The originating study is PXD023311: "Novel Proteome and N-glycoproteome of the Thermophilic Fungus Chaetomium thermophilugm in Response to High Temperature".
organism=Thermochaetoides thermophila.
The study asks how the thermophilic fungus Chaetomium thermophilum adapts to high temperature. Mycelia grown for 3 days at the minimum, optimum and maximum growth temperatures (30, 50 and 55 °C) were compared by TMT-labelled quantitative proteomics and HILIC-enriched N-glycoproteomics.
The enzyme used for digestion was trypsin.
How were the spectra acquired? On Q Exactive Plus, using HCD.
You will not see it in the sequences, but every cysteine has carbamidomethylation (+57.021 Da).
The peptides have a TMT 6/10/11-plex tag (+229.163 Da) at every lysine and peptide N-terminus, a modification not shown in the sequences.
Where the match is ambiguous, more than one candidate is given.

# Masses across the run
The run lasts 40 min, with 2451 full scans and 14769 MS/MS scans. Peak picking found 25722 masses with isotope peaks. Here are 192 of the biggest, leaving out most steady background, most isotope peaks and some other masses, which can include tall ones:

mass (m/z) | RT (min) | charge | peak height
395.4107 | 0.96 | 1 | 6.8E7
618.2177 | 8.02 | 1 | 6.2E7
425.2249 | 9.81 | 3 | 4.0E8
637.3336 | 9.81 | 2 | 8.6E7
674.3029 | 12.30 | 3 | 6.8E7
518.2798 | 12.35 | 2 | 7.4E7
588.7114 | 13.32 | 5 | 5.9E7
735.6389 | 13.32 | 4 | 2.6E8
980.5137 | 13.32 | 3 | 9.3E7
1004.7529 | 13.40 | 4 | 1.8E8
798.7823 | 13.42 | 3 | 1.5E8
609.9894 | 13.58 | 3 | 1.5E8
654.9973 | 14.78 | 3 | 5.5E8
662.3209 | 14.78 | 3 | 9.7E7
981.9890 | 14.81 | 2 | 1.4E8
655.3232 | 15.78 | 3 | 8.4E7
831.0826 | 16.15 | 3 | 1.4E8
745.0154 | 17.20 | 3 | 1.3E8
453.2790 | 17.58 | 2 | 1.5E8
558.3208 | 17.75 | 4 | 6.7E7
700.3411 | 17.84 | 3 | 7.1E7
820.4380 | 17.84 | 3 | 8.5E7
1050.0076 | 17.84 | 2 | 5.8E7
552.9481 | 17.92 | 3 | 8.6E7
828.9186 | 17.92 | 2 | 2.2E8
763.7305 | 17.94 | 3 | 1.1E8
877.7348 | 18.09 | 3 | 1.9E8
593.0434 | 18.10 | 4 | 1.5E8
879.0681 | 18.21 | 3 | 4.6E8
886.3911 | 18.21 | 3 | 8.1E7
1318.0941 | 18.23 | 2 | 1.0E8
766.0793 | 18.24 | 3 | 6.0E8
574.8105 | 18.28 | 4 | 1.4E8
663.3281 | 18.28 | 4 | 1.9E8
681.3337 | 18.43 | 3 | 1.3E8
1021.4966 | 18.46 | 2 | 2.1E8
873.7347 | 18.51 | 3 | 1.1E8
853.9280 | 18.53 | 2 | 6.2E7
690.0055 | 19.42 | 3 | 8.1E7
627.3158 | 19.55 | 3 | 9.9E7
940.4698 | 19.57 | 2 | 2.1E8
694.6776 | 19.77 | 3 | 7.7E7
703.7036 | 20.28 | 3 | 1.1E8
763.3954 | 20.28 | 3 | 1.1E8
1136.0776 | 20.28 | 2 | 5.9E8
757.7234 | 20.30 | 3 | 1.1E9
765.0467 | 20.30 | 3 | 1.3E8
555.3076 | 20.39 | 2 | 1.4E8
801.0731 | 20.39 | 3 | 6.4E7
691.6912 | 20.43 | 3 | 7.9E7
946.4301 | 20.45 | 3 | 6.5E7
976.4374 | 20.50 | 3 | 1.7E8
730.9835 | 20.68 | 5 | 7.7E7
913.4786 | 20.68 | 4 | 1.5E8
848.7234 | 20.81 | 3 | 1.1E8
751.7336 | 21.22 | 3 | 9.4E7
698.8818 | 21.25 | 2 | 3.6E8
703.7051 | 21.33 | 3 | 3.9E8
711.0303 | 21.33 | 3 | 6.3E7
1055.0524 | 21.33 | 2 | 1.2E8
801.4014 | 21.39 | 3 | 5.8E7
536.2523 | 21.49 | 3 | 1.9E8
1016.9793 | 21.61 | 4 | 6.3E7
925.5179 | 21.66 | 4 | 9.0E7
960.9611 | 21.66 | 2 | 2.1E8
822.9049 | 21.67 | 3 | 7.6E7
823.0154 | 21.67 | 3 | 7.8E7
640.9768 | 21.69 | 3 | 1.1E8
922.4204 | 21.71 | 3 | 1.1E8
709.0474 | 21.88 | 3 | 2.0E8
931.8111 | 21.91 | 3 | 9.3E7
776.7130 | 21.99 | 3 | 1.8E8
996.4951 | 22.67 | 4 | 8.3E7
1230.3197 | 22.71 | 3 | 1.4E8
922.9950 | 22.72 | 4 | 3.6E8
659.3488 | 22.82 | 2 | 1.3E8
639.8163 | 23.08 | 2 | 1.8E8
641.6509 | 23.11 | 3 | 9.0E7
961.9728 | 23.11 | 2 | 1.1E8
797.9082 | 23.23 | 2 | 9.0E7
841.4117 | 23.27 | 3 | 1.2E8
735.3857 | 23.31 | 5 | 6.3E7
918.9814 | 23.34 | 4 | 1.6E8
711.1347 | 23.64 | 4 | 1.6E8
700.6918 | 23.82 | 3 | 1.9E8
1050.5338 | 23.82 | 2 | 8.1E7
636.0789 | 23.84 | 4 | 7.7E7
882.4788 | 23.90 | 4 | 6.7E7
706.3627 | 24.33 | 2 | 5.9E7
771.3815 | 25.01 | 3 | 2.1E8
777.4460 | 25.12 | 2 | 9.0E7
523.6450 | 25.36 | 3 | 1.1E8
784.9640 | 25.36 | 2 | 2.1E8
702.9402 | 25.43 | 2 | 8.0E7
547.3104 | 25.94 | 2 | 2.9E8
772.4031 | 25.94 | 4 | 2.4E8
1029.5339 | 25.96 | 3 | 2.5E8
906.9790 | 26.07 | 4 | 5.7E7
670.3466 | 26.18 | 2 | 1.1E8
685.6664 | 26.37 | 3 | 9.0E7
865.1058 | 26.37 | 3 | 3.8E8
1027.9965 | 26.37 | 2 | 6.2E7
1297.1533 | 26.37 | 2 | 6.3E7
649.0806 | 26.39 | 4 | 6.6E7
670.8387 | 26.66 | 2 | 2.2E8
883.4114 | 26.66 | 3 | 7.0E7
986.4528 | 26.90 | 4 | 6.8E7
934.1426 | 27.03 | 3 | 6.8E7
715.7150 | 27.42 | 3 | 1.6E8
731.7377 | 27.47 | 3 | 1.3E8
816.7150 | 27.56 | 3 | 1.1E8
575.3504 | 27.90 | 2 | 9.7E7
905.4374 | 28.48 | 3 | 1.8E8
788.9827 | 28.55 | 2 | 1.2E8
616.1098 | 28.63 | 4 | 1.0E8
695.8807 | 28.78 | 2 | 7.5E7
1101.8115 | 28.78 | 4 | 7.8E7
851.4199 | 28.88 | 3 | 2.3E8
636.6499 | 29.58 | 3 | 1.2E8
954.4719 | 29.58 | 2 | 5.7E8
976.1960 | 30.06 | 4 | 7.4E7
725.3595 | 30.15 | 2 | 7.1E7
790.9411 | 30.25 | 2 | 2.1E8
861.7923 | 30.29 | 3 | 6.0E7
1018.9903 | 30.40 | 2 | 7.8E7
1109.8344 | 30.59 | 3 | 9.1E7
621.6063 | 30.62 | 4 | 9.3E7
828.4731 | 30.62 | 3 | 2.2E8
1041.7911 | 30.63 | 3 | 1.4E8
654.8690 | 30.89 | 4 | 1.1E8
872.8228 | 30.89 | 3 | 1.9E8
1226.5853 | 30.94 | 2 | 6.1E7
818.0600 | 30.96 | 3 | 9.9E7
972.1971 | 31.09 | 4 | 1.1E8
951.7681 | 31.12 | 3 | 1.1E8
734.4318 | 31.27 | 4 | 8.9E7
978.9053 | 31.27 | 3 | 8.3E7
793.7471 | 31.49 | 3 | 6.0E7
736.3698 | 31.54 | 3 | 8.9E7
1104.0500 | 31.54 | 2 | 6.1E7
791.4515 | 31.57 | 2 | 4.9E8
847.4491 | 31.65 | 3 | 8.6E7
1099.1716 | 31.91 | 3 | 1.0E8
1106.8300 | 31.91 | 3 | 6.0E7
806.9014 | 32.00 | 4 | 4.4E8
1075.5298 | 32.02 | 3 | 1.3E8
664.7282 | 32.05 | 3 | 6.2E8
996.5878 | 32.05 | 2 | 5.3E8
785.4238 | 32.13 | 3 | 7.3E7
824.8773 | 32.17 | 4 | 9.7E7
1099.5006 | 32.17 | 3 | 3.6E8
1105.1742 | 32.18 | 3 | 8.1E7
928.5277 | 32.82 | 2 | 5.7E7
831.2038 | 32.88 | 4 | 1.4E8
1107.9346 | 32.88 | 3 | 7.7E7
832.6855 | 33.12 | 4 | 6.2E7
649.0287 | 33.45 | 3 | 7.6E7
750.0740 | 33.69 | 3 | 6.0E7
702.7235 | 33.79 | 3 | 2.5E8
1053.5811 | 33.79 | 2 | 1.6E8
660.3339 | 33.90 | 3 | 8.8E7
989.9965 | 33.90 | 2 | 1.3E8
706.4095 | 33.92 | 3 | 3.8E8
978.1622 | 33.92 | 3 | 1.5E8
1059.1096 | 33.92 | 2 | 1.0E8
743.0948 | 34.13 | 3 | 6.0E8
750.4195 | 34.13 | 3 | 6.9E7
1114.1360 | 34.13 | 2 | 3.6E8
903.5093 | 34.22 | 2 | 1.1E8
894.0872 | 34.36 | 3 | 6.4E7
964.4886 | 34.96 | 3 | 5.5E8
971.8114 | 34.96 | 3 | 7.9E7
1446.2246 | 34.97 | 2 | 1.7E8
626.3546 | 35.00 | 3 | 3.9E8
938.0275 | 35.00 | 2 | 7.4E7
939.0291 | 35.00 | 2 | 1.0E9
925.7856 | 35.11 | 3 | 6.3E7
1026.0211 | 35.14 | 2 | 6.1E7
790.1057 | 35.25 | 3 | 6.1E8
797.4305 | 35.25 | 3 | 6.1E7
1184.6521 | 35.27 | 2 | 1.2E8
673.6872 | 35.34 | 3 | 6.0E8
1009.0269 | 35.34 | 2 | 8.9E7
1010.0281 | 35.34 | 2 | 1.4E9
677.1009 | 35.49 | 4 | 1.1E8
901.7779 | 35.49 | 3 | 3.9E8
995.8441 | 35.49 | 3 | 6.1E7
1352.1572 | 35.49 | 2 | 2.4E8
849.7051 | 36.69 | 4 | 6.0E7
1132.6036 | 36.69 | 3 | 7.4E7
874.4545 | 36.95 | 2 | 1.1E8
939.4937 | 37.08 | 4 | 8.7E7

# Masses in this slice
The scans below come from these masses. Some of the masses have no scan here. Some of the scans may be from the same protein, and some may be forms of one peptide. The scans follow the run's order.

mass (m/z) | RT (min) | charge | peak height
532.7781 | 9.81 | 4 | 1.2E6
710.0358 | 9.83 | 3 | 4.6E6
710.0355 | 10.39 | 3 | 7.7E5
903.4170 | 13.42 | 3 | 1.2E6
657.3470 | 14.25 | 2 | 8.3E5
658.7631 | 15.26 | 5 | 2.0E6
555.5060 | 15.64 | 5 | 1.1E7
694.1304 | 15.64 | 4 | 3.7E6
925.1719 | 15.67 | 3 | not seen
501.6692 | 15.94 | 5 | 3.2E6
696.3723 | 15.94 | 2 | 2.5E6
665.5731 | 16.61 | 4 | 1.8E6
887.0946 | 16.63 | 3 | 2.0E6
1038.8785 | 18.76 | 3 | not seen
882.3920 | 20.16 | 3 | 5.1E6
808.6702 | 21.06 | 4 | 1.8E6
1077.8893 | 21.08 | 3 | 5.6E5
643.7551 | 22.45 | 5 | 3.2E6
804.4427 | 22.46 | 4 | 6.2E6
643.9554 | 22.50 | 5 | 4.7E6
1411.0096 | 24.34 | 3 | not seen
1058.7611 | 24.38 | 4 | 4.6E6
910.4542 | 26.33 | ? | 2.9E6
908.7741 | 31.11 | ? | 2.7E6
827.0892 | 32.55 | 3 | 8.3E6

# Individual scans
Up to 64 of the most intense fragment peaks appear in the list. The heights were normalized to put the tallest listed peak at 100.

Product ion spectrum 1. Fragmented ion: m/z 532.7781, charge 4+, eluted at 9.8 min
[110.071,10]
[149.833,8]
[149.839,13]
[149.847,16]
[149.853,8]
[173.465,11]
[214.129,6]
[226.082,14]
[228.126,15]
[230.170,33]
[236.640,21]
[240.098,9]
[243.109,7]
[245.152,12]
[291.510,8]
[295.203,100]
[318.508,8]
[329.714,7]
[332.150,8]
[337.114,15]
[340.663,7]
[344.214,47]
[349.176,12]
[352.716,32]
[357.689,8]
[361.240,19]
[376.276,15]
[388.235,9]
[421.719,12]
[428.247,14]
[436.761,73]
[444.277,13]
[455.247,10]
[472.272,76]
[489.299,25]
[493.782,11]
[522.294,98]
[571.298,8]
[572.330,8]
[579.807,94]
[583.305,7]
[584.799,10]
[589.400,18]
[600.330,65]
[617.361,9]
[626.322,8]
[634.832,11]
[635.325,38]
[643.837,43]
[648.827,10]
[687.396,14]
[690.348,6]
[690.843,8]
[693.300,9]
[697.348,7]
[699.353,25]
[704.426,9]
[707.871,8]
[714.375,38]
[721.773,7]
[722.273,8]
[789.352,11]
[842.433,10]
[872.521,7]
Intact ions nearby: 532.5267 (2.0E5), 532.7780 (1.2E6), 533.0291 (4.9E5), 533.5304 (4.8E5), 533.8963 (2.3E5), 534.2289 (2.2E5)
Peak labels: y3++ = 295.20, y8++ = 522.29, y9++ = 579.81, b2 = 472.27, y6++ = 436.76, b3 = 600.33, b1 = 344.21, y10++ = 643.84, b4 = 714.38, y10-NH3++ = 635.33, tag ion = 230.17, y4++ = 352.72, y11-NH3++ = 699.35, y3 = 589.40, y1 = 376.28, y6-NH3++ = 428.25, y4-NH3 = 687.40, a2 = 444.28, y10-H2O++ = 634.83, y7++ = 493.78, b5 = 842.43, b2-NH3 = 455.25, y4 = 704.43, y5++ = 388.24, y6+++ = 291.51, y11++ = 707.87, y9-NH3++ = 571.30, b4-NH3 = 697.35, b3-NH3 = 583.31, internal QN = 243.11, y6 = 872.52, internal GR = 214.13
Match: NQQNQQDGNPAN[+0.9840]GRK
Estimated probability: 99%
From: GYF domain-containing protein (CTHT_0064880, G0SG34, Chaetomium thermophilum)

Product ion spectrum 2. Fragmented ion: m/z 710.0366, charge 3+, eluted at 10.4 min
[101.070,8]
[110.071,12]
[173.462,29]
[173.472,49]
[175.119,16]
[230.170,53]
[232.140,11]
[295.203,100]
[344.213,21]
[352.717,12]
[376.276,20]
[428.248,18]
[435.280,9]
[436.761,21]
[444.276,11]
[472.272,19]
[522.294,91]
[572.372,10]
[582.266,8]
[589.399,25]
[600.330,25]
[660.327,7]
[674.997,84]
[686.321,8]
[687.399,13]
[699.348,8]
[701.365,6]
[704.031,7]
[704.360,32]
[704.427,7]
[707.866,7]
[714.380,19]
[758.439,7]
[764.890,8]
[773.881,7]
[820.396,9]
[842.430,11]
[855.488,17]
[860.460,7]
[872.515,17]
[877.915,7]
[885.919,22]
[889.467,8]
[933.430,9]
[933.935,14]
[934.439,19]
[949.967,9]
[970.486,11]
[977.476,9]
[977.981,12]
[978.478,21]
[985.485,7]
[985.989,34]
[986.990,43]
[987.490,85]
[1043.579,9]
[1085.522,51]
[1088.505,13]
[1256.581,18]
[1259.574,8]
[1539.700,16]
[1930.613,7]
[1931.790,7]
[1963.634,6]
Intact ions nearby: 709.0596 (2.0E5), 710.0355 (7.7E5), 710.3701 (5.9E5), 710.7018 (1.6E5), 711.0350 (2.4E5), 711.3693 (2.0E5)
Same neutral mass as scan 1, at another charge. Recurring here: that scan's y3, y3++, y4, y4++, y6, y6++, y8++ and y11++.
Peak labels: y3++ = 295.20, y8++ = 522.29, tag ion = 230.17, b7 = 1085.52, precursor-NH3+++ = 704.36, b3 = 600.33, y3 = 589.40, b1 = 344.21, y6++ = 436.76, y1 = 376.28, b4 = 714.38, b2 = 472.27, y6-NH3++ = 428.25, b9 = 1256.58, y6 = 872.52, y6-NH3 = 855.49, b12 = 1539.70, y4-NH3 = 687.40, y4++ = 352.72, a2 = 444.28, b5 = 842.43, b6 = 970.49, y3-NH3 = 572.37, y13-NH3++ = 820.40, y8 = 1043.58, imm Q = 101.07, y11-NH3++ = 699.35, y12++ = 764.89, y4 = 704.43, precursor-H2O+++ = 704.03, y5-NH3 = 758.44, y11++ = 707.87
Match: NQQNQQDGNPAN[+0.9840]GRK
Estimated probability: 99%
From: GYF domain-containing protein (CTHT_0064880, G0SG34, Chaetomium thermophilum)

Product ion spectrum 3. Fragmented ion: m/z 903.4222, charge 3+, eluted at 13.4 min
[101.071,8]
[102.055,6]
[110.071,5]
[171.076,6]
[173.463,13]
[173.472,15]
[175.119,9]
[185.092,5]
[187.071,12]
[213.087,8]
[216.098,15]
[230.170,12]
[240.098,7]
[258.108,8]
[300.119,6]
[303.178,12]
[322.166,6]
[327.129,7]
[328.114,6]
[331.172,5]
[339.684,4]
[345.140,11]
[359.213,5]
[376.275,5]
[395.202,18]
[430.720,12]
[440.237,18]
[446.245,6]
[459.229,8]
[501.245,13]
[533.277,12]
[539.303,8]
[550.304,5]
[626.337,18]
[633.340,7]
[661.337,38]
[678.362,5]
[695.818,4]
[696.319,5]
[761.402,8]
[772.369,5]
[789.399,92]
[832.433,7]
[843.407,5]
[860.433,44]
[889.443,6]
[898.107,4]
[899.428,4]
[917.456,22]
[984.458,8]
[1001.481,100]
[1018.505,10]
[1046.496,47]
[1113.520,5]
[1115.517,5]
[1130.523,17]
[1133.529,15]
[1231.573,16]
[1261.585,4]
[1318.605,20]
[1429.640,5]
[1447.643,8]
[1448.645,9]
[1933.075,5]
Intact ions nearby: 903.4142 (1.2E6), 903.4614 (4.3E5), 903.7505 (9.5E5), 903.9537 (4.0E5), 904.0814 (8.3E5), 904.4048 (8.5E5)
Peak labels: y8 = 1001.48, b5 = 789.40, b8 = 1046.50, b6 = 860.43, b4 = 661.34, b7 = 917.46, y11 = 1318.61, y6++ = 395.20, y5 = 626.34, y3 = 440.24, y9 = 1130.52, y10 = 1231.57, internal SQ = 216.10, b9 = 1133.53, y8++ = 501.25, tag ion = 230.17, b3 = 533.28, y2 = 303.18, internal GE = 187.07, internal ESQ = 345.14, a8 = 1018.51, y12 13C = 1448.65, y1 = 175.12, y12 = 1447.64, imm Q = 101.07, internal QE = 258.11, y8-NH3 = 984.46, y4 = 539.30, internal PD = 213.09, a5 = 761.40, a4 = 633.34, internal ESQ-H2O = 327.13, internal QE-H2O = 240.10, a6 = 832.43, imm E = 102.06, b2 = 446.25, imm H = 110.07, b1 = 359.21, b6-NH3 = 843.41, y12-H2O = 1429.64, b5-NH3 = 772.37, internal PD-CO = 185.09, b9-H2O = 1115.52, b10 = 1261.59
Match: ESSQQAGESQESTEPDYSVHQR
Estimated probability: 90%
From: DUF155 domain-containing protein (CTHT_0026180, G0S6B7, Chaetomium thermophilum)

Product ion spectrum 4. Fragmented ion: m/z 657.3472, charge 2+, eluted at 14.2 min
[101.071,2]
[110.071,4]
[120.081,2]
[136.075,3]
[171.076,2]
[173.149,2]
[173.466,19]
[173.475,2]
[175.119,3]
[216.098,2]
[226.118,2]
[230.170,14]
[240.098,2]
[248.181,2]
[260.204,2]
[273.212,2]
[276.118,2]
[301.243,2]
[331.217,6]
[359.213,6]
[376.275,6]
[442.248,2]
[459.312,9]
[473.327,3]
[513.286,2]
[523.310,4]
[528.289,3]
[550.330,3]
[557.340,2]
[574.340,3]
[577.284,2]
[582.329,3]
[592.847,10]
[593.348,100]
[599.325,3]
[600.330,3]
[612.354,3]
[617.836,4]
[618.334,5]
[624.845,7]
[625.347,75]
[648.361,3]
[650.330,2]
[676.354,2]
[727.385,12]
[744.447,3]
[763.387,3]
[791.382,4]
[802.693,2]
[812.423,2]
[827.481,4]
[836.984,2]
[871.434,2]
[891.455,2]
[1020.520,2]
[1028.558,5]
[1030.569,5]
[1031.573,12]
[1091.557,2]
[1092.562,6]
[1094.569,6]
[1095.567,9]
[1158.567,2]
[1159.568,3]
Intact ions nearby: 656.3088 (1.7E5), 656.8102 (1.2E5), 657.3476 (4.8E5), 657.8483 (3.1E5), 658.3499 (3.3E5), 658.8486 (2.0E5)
Peak labels: precursor-CH4SO++ = 625.35, tag ion = 230.17, b5-CH4SO = 727.39, y2-CH4SO = 459.31, y1 = 376.28, b1 = 359.21, a1 = 331.22, y2 = 523.31, b5 = 791.38, a4 = 648.36, y3-CH4SO = 574.34, b4-CH4SO = 612.35, a5 = 763.39, y5-CH4SO = 744.45, b3-CH4SO = 513.29, b3 = 577.28, b4 = 676.35, b2-CH4SO = 442.25
Match: EM[+15.9949]AVDM[+15.9949]K
Estimated probability: 90%
From: Putative woronin body protein (CTHT_0014000, G0S1L2, Chaetomium thermophilum)

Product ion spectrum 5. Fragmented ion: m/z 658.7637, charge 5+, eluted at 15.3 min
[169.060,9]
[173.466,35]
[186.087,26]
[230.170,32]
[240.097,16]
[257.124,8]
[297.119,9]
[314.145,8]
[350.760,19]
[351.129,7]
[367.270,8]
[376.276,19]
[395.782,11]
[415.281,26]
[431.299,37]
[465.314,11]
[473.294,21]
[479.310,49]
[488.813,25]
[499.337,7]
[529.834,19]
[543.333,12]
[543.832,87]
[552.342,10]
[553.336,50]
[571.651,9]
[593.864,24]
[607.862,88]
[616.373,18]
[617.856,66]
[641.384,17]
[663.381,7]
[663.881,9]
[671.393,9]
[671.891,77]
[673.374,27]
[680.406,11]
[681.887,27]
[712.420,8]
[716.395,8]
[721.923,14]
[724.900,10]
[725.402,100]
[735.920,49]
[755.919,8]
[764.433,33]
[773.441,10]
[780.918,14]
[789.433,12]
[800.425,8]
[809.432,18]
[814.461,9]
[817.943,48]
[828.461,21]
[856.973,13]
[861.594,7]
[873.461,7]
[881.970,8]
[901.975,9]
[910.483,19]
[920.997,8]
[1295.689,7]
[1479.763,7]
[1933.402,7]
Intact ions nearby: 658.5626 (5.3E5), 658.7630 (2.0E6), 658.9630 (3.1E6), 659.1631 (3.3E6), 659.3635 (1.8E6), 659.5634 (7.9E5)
Peak labels: y8++ = 725.40, b6++ = 607.86, b5++ = 543.83, b7++ = 671.89, y6++ = 617.86, y5++ = 553.34, b4++ = 479.31, b8++ = 735.92, y10++ = 817.94, y3++ = 431.30, b9++ = 764.43, tag ion = 230.17, y7-NH3++ = 673.37, y7++ = 681.89, internal QG = 186.09, b3++ = 415.28, y4++ = 488.81, b10++ = 828.46, y12++ = 910.48, y1 = 376.28, b2++ = 350.76, y10-NH3++ = 809.43, y9-NH3++ = 780.92, b11++ = 856.97, y9++ = 789.43, y12-NH3++ = 901.98, b7-NH3++ 13C = 663.88, internal QQG = 314.15, b9-NH3++ = 755.92, internal QQ = 257.12, y8-H2O++ = 716.40, b12++ = 921.00, y2++ = 367.27, y11++ = 881.97, y3 = 861.59, y11-NH3++ = 873.46, b7-NH3++ = 663.38
Match: LKEQEQQQGQGQSQEEDQKK
Estimated probability: 99%
From: Putative nucleotide exchange factor (CTHT_0028820, G0S7U2, Chaetomium thermophilum)

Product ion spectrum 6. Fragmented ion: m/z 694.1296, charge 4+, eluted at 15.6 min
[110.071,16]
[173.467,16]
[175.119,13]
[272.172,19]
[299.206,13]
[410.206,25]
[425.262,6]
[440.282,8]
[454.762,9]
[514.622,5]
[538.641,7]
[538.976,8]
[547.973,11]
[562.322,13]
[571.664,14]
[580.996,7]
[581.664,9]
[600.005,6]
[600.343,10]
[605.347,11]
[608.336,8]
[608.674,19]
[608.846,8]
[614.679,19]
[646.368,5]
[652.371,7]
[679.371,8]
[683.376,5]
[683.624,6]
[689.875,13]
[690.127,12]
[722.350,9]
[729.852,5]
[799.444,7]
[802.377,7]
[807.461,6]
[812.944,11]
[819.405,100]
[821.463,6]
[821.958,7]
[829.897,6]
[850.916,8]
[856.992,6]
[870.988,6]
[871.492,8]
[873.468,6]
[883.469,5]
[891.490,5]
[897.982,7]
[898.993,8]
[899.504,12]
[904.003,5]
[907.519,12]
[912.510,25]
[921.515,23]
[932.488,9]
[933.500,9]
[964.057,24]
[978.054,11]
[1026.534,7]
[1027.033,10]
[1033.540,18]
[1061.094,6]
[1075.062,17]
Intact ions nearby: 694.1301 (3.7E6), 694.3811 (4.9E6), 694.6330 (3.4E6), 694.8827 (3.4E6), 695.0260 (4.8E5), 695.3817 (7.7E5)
Peak labels: y6 = 819.41, b16-H2O++ = 912.51, y6++ = 410.21, b16++ = 921.52, b16+++ = 614.68, y8 = 1033.54, y19++ = 1075.06, imm H = 110.07, precursor-NH3++++ = 689.88, y1 = 175.12, y4 = 562.32, precursor-NH3++++ 13C = 690.13, b17++ = 978.05, b14+++ = 547.97, b14-NH3++ = 812.94, y18++ 13C = 1027.03, y16++ = 933.50, b7++ = 454.76, y7 = 932.49, y5 = 722.35, b2-NH3 = 440.28, b15++ 13C = 871.49, y18++ = 1026.53, b15+++ = 581.00, b17+++ = 652.37, y15++ = 897.98, b14++ 13C = 821.96, y6-NH3 = 802.38, b15++ = 870.99, y3 = 425.26, b14++ = 821.46, b7-NH3 = 891.49
Match: RAPAPGEAPRPPNTVTIPCHHIR
Estimated probability: 99%
From: Putative woronin body protein (CTHT_0014000, G0S1L2, Chaetomium thermophilum)

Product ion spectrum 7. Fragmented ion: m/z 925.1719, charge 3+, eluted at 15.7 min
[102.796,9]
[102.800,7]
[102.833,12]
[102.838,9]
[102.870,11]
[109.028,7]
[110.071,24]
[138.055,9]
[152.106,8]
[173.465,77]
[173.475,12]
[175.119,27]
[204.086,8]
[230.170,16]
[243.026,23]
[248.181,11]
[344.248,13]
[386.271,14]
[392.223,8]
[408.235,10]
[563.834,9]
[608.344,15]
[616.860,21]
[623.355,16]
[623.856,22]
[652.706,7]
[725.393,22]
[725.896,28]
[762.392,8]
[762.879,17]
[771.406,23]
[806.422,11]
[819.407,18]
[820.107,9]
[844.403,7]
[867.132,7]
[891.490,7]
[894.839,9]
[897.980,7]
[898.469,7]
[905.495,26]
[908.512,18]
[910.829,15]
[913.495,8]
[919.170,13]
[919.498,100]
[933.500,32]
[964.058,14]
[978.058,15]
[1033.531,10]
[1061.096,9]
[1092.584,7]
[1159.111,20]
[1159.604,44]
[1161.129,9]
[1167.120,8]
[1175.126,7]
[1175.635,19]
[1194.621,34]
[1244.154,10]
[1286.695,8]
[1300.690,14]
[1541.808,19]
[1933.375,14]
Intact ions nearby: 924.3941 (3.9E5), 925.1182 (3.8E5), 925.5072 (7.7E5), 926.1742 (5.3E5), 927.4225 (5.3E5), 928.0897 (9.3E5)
The same neutral mass as scan 6, in a different charge state and at about the same time. Shared peaks include scan 6's b17++, y1, y6, y8, y15++ and y16++.
Peak labels: precursor-NH3+++ = 919.50, y21++ 13C = 1159.60, y22++ = 1194.62, y16++ = 933.50, y1 = 175.12, imm H = 110.07, y13++ = 771.41, b10++ = 616.86, y21++ = 1159.11, b20++ 13C = 1175.64, y13 = 1541.81, y6 = 819.41, b7 = 908.51, y13-NH3++ = 762.88, tag ion = 230.17, b17++ = 978.06, b10-NH3++ = 608.34, b1 = 386.27, precursor-H2O+++ = 919.17, y8 = 1033.53, y3-NH3 = 408.24, y13-H2O++ = 762.39, b7-NH3 = 891.49, b20++ = 1175.13, y15++ = 897.98
Match: RAPAPGEAPRPPNTVTIPCHHIR
Estimated probability: 90%
From: Putative woronin body protein (CTHT_0014000, G0S1L2, Chaetomium thermophilum)

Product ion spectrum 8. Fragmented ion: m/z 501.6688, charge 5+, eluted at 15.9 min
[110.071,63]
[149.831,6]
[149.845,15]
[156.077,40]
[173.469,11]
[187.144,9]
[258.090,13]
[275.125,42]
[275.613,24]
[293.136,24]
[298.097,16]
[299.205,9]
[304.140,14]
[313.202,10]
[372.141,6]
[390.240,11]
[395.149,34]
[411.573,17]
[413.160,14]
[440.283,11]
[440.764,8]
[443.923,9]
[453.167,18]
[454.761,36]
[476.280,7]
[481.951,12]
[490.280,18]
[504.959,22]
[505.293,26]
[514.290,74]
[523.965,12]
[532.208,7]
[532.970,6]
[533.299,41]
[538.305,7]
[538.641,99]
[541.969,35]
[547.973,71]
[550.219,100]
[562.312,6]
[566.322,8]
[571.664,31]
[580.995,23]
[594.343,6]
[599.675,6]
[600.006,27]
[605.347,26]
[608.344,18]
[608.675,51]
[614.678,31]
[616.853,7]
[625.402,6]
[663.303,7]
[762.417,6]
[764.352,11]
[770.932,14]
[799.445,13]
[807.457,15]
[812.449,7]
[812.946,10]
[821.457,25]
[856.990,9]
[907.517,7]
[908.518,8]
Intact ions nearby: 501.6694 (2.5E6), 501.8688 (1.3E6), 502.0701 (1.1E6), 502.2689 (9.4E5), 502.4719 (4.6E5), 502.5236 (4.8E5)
Relative to scan 6, the neutral mass is about 269.18 Da lighter. Recurring here: scan 6's b7++, b14++, b14+++, b15+++ and b16+++. Moved by the same mass, divided by the ion's charge: that scan's y3 to 156.08 (y1 here), y4 to 293.14 (y2 here), y5 to 453.17 (y3 here), y6 to 550.22 (y4 here), y6++ to 275.61 (y4++ here).
Peak labels: y4 = 550.22, b13+++ = 514.29, b14+++ = 547.97, imm H = 110.07, y2-H2O = 275.13, y1 = 156.08, b7++ = 454.76, internal PCH = 395.15, b16+++ = 614.68, b14++ = 821.46, y4++ = 275.61, y2 = 293.14, b15+++ = 581.00, y3 = 453.17, b10-NH3++ = 608.34, b8++ = 490.28, b10+++ = 411.57, internal CH = 298.10, b13++ = 770.93, internal PC = 258.09, y6 = 764.35, b2-NH3 = 440.28, b6++ = 390.24, b4++ = 313.20, b14-NH3++ = 812.95, b11+++ = 443.92, b7 = 908.52, b14-H2O++ = 812.45, y4-H2O = 532.21, y5 = 663.30, b10++ = 616.85, b12+++ = 476.28, b13-NH3++ = 762.42, internal PRPPN = 562.31, b4 = 625.40
Match: RAPAPGEAPRPPNTVTIPCHH
Estimated probability: 99%
From: Putative woronin body protein (CTHT_0014000, G0S1L2, Chaetomium thermophilum)

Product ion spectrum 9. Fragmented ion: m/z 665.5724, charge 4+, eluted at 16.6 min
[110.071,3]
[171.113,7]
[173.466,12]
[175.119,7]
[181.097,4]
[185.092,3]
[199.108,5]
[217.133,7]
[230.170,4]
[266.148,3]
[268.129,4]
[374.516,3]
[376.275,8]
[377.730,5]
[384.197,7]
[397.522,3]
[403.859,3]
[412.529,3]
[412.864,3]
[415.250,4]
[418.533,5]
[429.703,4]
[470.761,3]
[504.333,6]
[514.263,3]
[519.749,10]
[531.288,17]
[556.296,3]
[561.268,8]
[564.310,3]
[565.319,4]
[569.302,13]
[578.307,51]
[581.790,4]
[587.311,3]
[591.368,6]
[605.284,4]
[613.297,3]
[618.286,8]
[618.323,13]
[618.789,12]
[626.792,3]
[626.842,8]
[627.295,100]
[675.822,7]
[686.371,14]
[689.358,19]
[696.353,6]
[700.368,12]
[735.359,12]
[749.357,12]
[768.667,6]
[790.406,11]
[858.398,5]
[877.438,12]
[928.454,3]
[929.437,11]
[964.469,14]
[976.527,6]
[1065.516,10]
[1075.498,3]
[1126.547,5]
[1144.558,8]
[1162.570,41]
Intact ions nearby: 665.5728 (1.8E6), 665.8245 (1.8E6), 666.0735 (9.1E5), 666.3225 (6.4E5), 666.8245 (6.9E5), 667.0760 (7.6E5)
Peak labels: b8++ = 627.30, b8-H3PO4++ = 578.31, y12 = 1162.57, y7 = 689.36, y5 = 531.29, y10 = 964.47, y6 = 618.32, b10++ = 749.36, b10-H3PO4++ = 700.37, y9 = 877.44, b8-H2O++ 13C = 618.79, y8 = 790.41, b6++ = 519.75, y11 = 1065.52, b8-H2O++ = 618.29, b7-H2O++ = 561.27, y12-H2O = 1144.56, b9++ = 675.82, y1 = 175.12, internal PT-CO = 171.11, internal PT = 199.11, b8+++ = 418.53, b4-H3PO4++ = 377.73, internal PT-H2O = 181.10, tag ion = 230.17, y12++ = 581.79, y5++ = 266.15, b6-H3PO4++ = 470.76, y5-NH3 = 514.26, internal SP = 185.09
Match: RRET[+79.9663]ADTNPFPTSSTASPTASR
Estimated probability: 95%
From: GYF domain-containing protein (CTHT_0064880, G0SG34, Chaetomium thermophilum)

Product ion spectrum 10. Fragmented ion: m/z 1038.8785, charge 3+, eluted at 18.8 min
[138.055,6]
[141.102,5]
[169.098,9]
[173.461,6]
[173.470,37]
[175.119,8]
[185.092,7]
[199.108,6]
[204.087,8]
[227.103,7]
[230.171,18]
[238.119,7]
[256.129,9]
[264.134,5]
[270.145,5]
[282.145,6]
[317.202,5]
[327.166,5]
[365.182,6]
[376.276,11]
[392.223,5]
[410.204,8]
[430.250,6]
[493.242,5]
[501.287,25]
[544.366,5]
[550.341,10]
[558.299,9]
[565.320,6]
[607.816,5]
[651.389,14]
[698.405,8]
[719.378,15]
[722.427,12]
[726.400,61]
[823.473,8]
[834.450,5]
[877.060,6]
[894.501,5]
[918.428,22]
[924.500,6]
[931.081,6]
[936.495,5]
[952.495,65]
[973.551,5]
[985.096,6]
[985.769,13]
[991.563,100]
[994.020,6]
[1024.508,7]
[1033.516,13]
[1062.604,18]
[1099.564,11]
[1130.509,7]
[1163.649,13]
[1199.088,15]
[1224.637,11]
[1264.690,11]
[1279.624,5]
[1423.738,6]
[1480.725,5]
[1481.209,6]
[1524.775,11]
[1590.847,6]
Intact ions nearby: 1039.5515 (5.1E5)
Peak labels: y8 = 991.56, b7 = 952.50, b5 = 726.40, b3 = 501.29, tag ion = 230.17, y9 = 1062.60, y4 = 651.39, y10 = 1163.65, y5 = 722.43, y11 = 1264.69, b13 = 1524.78, y1 = 376.28, y3 = 550.34, internal AP = 169.10, internal PAS = 256.13, y6 = 823.47, a5 = 698.41, internal PAS-H2O = 238.12, internal PE = 227.10, y15 = 1590.85, b2 = 430.25, b12 = 1423.74, internal PT = 199.11, a7 = 924.50, internal PASA = 327.17, y8-H2O = 973.55, internal ATP = 270.15, internal AP-CO = 141.10
Match: EAAPQPEPTTTATPASATTAPATATSSK
Estimated probability: 99%
From: GYF domain-containing protein (CTHT_0064880, G0SG34, Chaetomium thermophilum)

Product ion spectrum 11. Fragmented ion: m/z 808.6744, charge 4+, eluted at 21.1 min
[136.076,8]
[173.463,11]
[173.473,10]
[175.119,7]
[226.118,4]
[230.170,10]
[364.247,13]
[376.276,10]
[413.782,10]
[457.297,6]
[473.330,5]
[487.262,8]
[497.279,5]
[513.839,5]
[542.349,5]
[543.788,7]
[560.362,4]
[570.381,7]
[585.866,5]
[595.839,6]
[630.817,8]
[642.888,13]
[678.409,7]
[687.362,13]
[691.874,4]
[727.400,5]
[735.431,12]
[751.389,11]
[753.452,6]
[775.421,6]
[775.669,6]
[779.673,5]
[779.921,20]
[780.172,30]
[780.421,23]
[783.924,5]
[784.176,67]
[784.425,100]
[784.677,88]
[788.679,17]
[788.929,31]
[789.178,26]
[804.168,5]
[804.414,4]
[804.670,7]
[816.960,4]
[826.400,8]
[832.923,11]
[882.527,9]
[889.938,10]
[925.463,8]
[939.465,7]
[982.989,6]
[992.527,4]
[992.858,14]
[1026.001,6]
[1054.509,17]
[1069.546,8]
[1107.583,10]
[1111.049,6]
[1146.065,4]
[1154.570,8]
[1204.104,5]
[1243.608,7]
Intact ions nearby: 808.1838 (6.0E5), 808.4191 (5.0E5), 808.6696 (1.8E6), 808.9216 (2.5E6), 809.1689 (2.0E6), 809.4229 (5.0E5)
Peak labels: b11++ = 784.43, precursor-H3PO4++++ = 784.18, y20++ = 1054.51, b3-H3PO4++ = 364.25, b9-H3PO4++ = 642.89, y13++ = 687.36, b11-H3PO4++ = 735.43, y15++ = 832.92, y14++ = 751.39, b4-H3PO4++ = 413.78, tag ion = 230.17, y16++ = 889.94, y12++ = 630.82, y22++ = 1154.57, y17++ = 925.46, imm Y = 136.08, y4 = 487.26, y10-NH3 = 1069.55, precursor-NH3++++ 13C = 804.67, y12-NH3 = 1243.61, y1 = 175.12, b10-H3PO4++ = 678.41, y10++ = 543.79, y19++ = 1026.00, y21++ = 1111.05, b5-H3PO4++ = 457.30, b11-H2O++ = 775.42, b10++ = 727.40, y23++ = 1204.10, precursor-H2O++++ = 804.17, b8-H3PO4++ = 585.87, b7-H3PO4++ = 542.35, b6-H3PO4++ = 513.84, b5-H2O++ = 497.28, b9++ = 691.87, y22-NH3++ = 1146.07, b12-H3PO4++ = 816.96, precursor-NH3++++ = 804.41
Match: KAS[+79.9663]VSLGSNANYQISSPSTASRPNTR
Estimated probability: 95%
From: GYF domain-containing protein (CTHT_0064880, G0SG34, Chaetomium thermophilum)

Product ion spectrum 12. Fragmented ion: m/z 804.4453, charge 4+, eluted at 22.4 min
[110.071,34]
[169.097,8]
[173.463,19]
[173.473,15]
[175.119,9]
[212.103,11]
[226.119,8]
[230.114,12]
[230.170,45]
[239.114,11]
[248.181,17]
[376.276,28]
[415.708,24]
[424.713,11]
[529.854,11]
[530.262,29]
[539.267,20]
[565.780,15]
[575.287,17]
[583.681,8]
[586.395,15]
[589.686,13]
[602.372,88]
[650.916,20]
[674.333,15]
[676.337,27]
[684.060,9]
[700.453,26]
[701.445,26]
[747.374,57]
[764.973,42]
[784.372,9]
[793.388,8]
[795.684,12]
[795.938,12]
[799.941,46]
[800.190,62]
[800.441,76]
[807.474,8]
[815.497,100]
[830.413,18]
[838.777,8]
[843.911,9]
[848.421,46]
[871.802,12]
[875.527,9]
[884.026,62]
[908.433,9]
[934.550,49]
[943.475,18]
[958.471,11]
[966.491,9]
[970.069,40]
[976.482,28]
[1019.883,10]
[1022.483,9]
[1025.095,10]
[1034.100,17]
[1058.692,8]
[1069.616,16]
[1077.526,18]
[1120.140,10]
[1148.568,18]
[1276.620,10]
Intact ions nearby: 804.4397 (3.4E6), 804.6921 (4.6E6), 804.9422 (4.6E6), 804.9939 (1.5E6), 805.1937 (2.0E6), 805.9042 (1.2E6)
Peak labels: y10++ = 815.50, y3 = 602.37, precursor-NH3++++ 13C = 800.44, precursor-NH3++++ = 800.19, y11++ = 884.03, b5 = 747.37, y12++ = 934.55, b6 = 848.42, precursor-H2O++++ = 799.94, tag ion = 230.17, y9++ = 764.97, y13++ = 970.07, imm H = 110.07, y1 = 376.28, b7 = 976.48, b4 = 676.34, y4 = 701.45, y8++ = 700.45, y7++ = 650.92, b8 = 1077.53, b9 = 1148.57, b6-H2O = 830.41, b3 = 575.29, y14++ = 1034.10, y15++ = 1069.62, y6++ = 586.40, y11+++ = 589.69, b20+++ = 871.80, internal TQ = 230.11, b7-H2O = 958.47, internal TQ-H2O = 212.10, y5++ = 529.85, internal TH = 239.11, y16++ = 1120.14, b10 = 1276.62, y14-H2O++ = 1025.10, b15++ = 908.43, b17++ = 1022.48, b14++ = 843.91, y5 = 1058.69, b19+++ = 838.78, b13++ = 793.39
Match: ESETATQTAQATHTEVEIKVPEK
Estimated probability: 99%
From: Putative woronin body protein (CTHT_0014000, G0S1L2, Chaetomium thermophilum)

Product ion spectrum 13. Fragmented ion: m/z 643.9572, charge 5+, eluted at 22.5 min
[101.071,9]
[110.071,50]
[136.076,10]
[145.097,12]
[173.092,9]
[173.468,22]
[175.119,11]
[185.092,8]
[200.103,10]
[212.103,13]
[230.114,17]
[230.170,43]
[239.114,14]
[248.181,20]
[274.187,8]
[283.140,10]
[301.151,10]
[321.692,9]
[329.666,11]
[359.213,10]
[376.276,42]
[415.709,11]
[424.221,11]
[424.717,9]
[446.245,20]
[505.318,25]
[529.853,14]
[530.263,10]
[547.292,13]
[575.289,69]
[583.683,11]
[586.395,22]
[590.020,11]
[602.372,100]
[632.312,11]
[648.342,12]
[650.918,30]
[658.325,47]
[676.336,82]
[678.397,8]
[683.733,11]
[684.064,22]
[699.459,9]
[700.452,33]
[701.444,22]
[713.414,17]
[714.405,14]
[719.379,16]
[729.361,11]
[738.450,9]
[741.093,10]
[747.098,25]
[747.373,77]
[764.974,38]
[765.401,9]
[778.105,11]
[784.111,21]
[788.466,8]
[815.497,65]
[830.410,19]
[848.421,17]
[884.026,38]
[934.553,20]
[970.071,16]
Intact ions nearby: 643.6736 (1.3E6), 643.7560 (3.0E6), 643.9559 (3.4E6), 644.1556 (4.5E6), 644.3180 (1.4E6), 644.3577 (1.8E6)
Peak labels: y3 = 602.37, b4 = 676.34, b5 = 747.37, b3 = 575.29, y10++ = 815.50, imm H = 110.07, b4-H2O = 658.33, tag ion = 230.17, y1 = 376.28, y9++ = 764.97, y11++ = 884.03, y8++ = 700.45, y7++ = 650.92, y16+++ = 747.10, y2 = 505.32, y6++ = 586.40, y4 = 701.44, y12++ = 934.55, b2 = 446.25, b6-H2O = 830.41, internal TQ = 230.11, y15+++ = 713.41, b6 = 848.42, y13++ = 970.07, a5 = 719.38, internal TH = 239.11, y5++ = 529.85, a3 = 547.29, internal TQ-H2O = 212.10, a4 = 648.34, internal TA-CO = 145.10, b5-H2O = 729.36, internal AQ = 200.10, internal ATQ = 301.15, b1 = 359.21, internal ATQ-H2O = 283.14, internal VEIK = 699.46, internal TA = 173.09, imm Q = 101.07
Match: ESETATQTAQATHTEVEIKVPEK isolated at M+1
Estimated probability: 98%
From: Putative woronin body protein (CTHT_0014000, G0S1L2, Chaetomium thermophilum)

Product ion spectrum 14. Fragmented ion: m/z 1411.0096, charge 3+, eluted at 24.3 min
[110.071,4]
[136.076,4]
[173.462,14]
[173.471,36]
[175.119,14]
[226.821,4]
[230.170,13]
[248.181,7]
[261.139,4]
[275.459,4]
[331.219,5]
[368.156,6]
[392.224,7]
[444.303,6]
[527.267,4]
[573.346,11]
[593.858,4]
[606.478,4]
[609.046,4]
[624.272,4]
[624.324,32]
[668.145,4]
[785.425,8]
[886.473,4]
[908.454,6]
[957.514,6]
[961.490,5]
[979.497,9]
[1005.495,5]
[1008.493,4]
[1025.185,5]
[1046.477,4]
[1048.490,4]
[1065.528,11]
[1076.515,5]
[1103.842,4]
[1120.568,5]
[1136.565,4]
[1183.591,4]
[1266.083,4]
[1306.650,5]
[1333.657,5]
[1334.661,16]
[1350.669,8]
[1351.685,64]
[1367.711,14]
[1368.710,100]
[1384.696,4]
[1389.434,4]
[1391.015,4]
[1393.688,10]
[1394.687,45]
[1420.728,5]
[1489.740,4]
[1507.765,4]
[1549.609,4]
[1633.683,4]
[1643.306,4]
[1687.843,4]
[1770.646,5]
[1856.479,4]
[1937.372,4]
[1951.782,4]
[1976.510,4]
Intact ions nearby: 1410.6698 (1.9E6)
Peak labels: y5 = 624.32, y1 = 175.12, tag ion = 230.17, b3 = 573.35, b5 = 785.43, b2 = 444.30, b7 = 957.51, b8 = 1120.57, b10 = 1306.65, b1 = 331.22, imm H = 110.07, b6 = 886.47, y9 = 1136.57, y8 = 1008.49, y4 = 527.27, imm Y = 136.08
Match: TIEPDTAYGELSPSNYTQQQQQQQQQQQQPQSHR isolated at M+2
Estimated probability: 55%
Lower-ranked matches: TIEPDTAYGELSPSN[+0.9840]YTQQQQQQQQQQQQPQSHR isolated at M+1 (prob. 10%)
The extra dalton could be deamidation or an isotope peak.
From: DUF155 domain-containing protein (CTHT_0026180, G0S6B7, Chaetomium thermophilum), if the peptide is right

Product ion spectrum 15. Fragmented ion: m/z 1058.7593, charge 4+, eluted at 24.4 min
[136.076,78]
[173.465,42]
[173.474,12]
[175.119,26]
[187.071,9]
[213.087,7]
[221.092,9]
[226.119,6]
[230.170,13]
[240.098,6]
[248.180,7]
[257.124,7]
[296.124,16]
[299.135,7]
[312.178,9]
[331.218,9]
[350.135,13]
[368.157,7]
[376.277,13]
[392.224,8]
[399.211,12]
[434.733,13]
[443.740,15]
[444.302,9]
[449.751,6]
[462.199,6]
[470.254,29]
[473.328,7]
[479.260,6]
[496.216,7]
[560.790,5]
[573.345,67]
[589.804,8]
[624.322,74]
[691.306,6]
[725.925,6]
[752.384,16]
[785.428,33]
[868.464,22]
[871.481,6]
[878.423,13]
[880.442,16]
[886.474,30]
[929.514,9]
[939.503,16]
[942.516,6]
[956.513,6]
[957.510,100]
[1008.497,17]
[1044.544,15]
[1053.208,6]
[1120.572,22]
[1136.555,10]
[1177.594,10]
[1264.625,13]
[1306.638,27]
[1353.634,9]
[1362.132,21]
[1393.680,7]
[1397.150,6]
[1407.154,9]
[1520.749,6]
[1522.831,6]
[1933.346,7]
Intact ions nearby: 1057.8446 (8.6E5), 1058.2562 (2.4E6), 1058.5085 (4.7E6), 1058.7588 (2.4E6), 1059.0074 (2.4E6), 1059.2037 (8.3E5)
Peak labels: b7 = 957.51, imm Y = 136.08, y5 = 624.32, b3 = 573.35, b5 = 785.43, b6 = 886.47, b10 = 1306.64, y1 = 175.12, b8 = 1120.57, b6-H2O = 868.46, y22++ = 1362.13, y8 = 1008.50, b7-H2O = 939.50, y6 = 752.38, y7 = 880.44, tag ion = 230.17, y10 = 1264.63, internal YGE = 350.14, y3 = 399.21, y9 = 1136.56, b9 = 1177.59, internal YG = 221.09, y2 = 312.18, internal GE = 187.07, a7 = 929.51, b2 = 444.30, y22-NH3++ = 1353.63, b1 = 331.22, internal QQ = 257.12, internal PSN = 299.14, internal PD = 213.09, internal PSNYTQ = 691.31, internal PSNY = 462.20, y23-NH3++ = 1397.15, internal QP = 226.12
Match: TIEPDTAYGELSPSNYTQQQQQQQQQQQQPQSHR isolated at M+3
Estimated probability: 90%
From: DUF155 domain-containing protein (CTHT_0026180, G0S6B7, Chaetomium thermophilum)

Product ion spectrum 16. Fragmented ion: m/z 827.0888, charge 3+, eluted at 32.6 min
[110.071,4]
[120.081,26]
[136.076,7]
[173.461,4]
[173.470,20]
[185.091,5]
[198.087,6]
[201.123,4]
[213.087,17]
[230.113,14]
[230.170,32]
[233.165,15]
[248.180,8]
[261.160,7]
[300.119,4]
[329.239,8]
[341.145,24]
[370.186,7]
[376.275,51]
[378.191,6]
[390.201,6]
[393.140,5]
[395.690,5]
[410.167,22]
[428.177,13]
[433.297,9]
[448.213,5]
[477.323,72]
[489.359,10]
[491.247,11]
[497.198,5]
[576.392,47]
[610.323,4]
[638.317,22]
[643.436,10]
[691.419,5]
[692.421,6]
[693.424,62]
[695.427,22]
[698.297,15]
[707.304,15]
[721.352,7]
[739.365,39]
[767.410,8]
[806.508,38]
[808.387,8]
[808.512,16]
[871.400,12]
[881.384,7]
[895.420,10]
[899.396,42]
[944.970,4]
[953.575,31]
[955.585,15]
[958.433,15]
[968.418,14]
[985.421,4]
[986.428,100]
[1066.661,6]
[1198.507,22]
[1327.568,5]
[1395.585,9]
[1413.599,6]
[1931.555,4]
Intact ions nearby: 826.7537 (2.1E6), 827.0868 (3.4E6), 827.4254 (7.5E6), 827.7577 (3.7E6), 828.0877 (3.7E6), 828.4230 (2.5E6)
Peak labels: nothing assigned
Match: no reliable match

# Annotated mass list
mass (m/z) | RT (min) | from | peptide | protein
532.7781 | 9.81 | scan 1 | NQQNQQDGNPAN[+0.9840]GRK | GYF domain-containing protein (G0SG34)
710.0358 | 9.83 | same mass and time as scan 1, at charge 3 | NQQNQQDGNPAN[+0.9840]GRK | GYF domain-containing protein (G0SG34)
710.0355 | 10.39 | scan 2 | NQQNQQDGNPAN[+0.9840]GRK | GYF domain-containing protein (G0SG34)
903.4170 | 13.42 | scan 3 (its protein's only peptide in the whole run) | ESSQQAGESQESTEPDYSVHQR | DUF155 domain-containing protein (G0S6B7) (rests on one peptide)
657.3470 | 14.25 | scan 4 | EM[+15.9949]AVDM[+15.9949]K | Putative woronin body protein (G0S1L2)
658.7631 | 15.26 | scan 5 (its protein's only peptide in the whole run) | LKEQEQQQGQGQSQEEDQKK | Putative nucleotide exchange factor (G0S7U2) (rests on one peptide)
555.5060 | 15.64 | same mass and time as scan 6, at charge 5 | RAPAPGEAPRPPNTVTIPCHHIR | Putative woronin body protein (G0S1L2)
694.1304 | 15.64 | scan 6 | RAPAPGEAPRPPNTVTIPCHHIR | Putative woronin body protein (G0S1L2)
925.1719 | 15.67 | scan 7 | RAPAPGEAPRPPNTVTIPCHHIR | Putative woronin body protein (G0S1L2)
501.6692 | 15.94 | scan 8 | RAPAPGEAPRPPNTVTIPCHH | Putative woronin body protein (G0S1L2)
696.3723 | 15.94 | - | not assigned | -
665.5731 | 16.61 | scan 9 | RRET[+79.9663]ADTNPFPTSSTASPTASR | GYF domain-containing protein (G0SG34)
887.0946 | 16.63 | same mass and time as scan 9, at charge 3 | RRET[+79.9663]ADTNPFPTSSTASPTASR | GYF domain-containing protein (G0SG34)
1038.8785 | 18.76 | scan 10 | EAAPQPEPTTTATPASATTAPATATSSK | GYF domain-containing protein (G0SG34)
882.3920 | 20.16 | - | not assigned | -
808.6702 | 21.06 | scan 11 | KAS[+79.9663]VSLGSNANYQISSPSTASRPNTR | GYF domain-containing protein (G0SG34)
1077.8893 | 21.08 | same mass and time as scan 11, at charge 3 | KAS[+79.9663]VSLGSNANYQISSPSTASRPNTR | GYF domain-containing protein (G0SG34)
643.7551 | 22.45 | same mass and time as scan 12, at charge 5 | ESETATQTAQATHTEVEIKVPEK | Putative woronin body protein (G0S1L2)
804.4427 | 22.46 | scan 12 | ESETATQTAQATHTEVEIKVPEK | Putative woronin body protein (G0S1L2)
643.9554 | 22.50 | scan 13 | ESETATQTAQATHTEVEIKVPEK isolated at M+1 | Putative woronin body protein (G0S1L2)
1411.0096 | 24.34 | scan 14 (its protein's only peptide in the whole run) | TIEPDTAYGELSPSNYTQQQQQQQQQQQQPQSHR isolated at M+2 (uncertain) | DUF155 domain-containing protein (G0S6B7), if the peptide is right (rests on one peptide)
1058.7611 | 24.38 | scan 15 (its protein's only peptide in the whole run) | TIEPDTAYGELSPSNYTQQQQQQQQQQQQPQSHR isolated at M+3 | DUF155 domain-containing protein (G0S6B7) (rests on one peptide)
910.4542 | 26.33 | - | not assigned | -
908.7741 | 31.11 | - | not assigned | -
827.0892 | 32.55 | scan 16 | not assigned | -

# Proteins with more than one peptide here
- Scans 1, 2, 9, 10 and 11: 4 peptides of GYF domain-containing protein (CTHT_0064880, G0SG34, Chaetomium thermophilum). These scans cover residues 210-271 and 1060-1087 of its 1505 residues.
- Scans 3 and 15: 2 peptides of DUF155 domain-containing protein (CTHT_0026180, G0S6B7, Chaetomium thermophilum). These scans cover residues 46-79 and 308-329 of its 591 residues. Scan 14 may belong here too.
- Scans 4, 6, 7, 8, 12 and 13: 4 peptides of Putative woronin body protein (CTHT_0014000, G0S1L2, Chaetomium thermophilum). These scans cover residues 82-104, 369-391 and 514-520 of its 527 residues.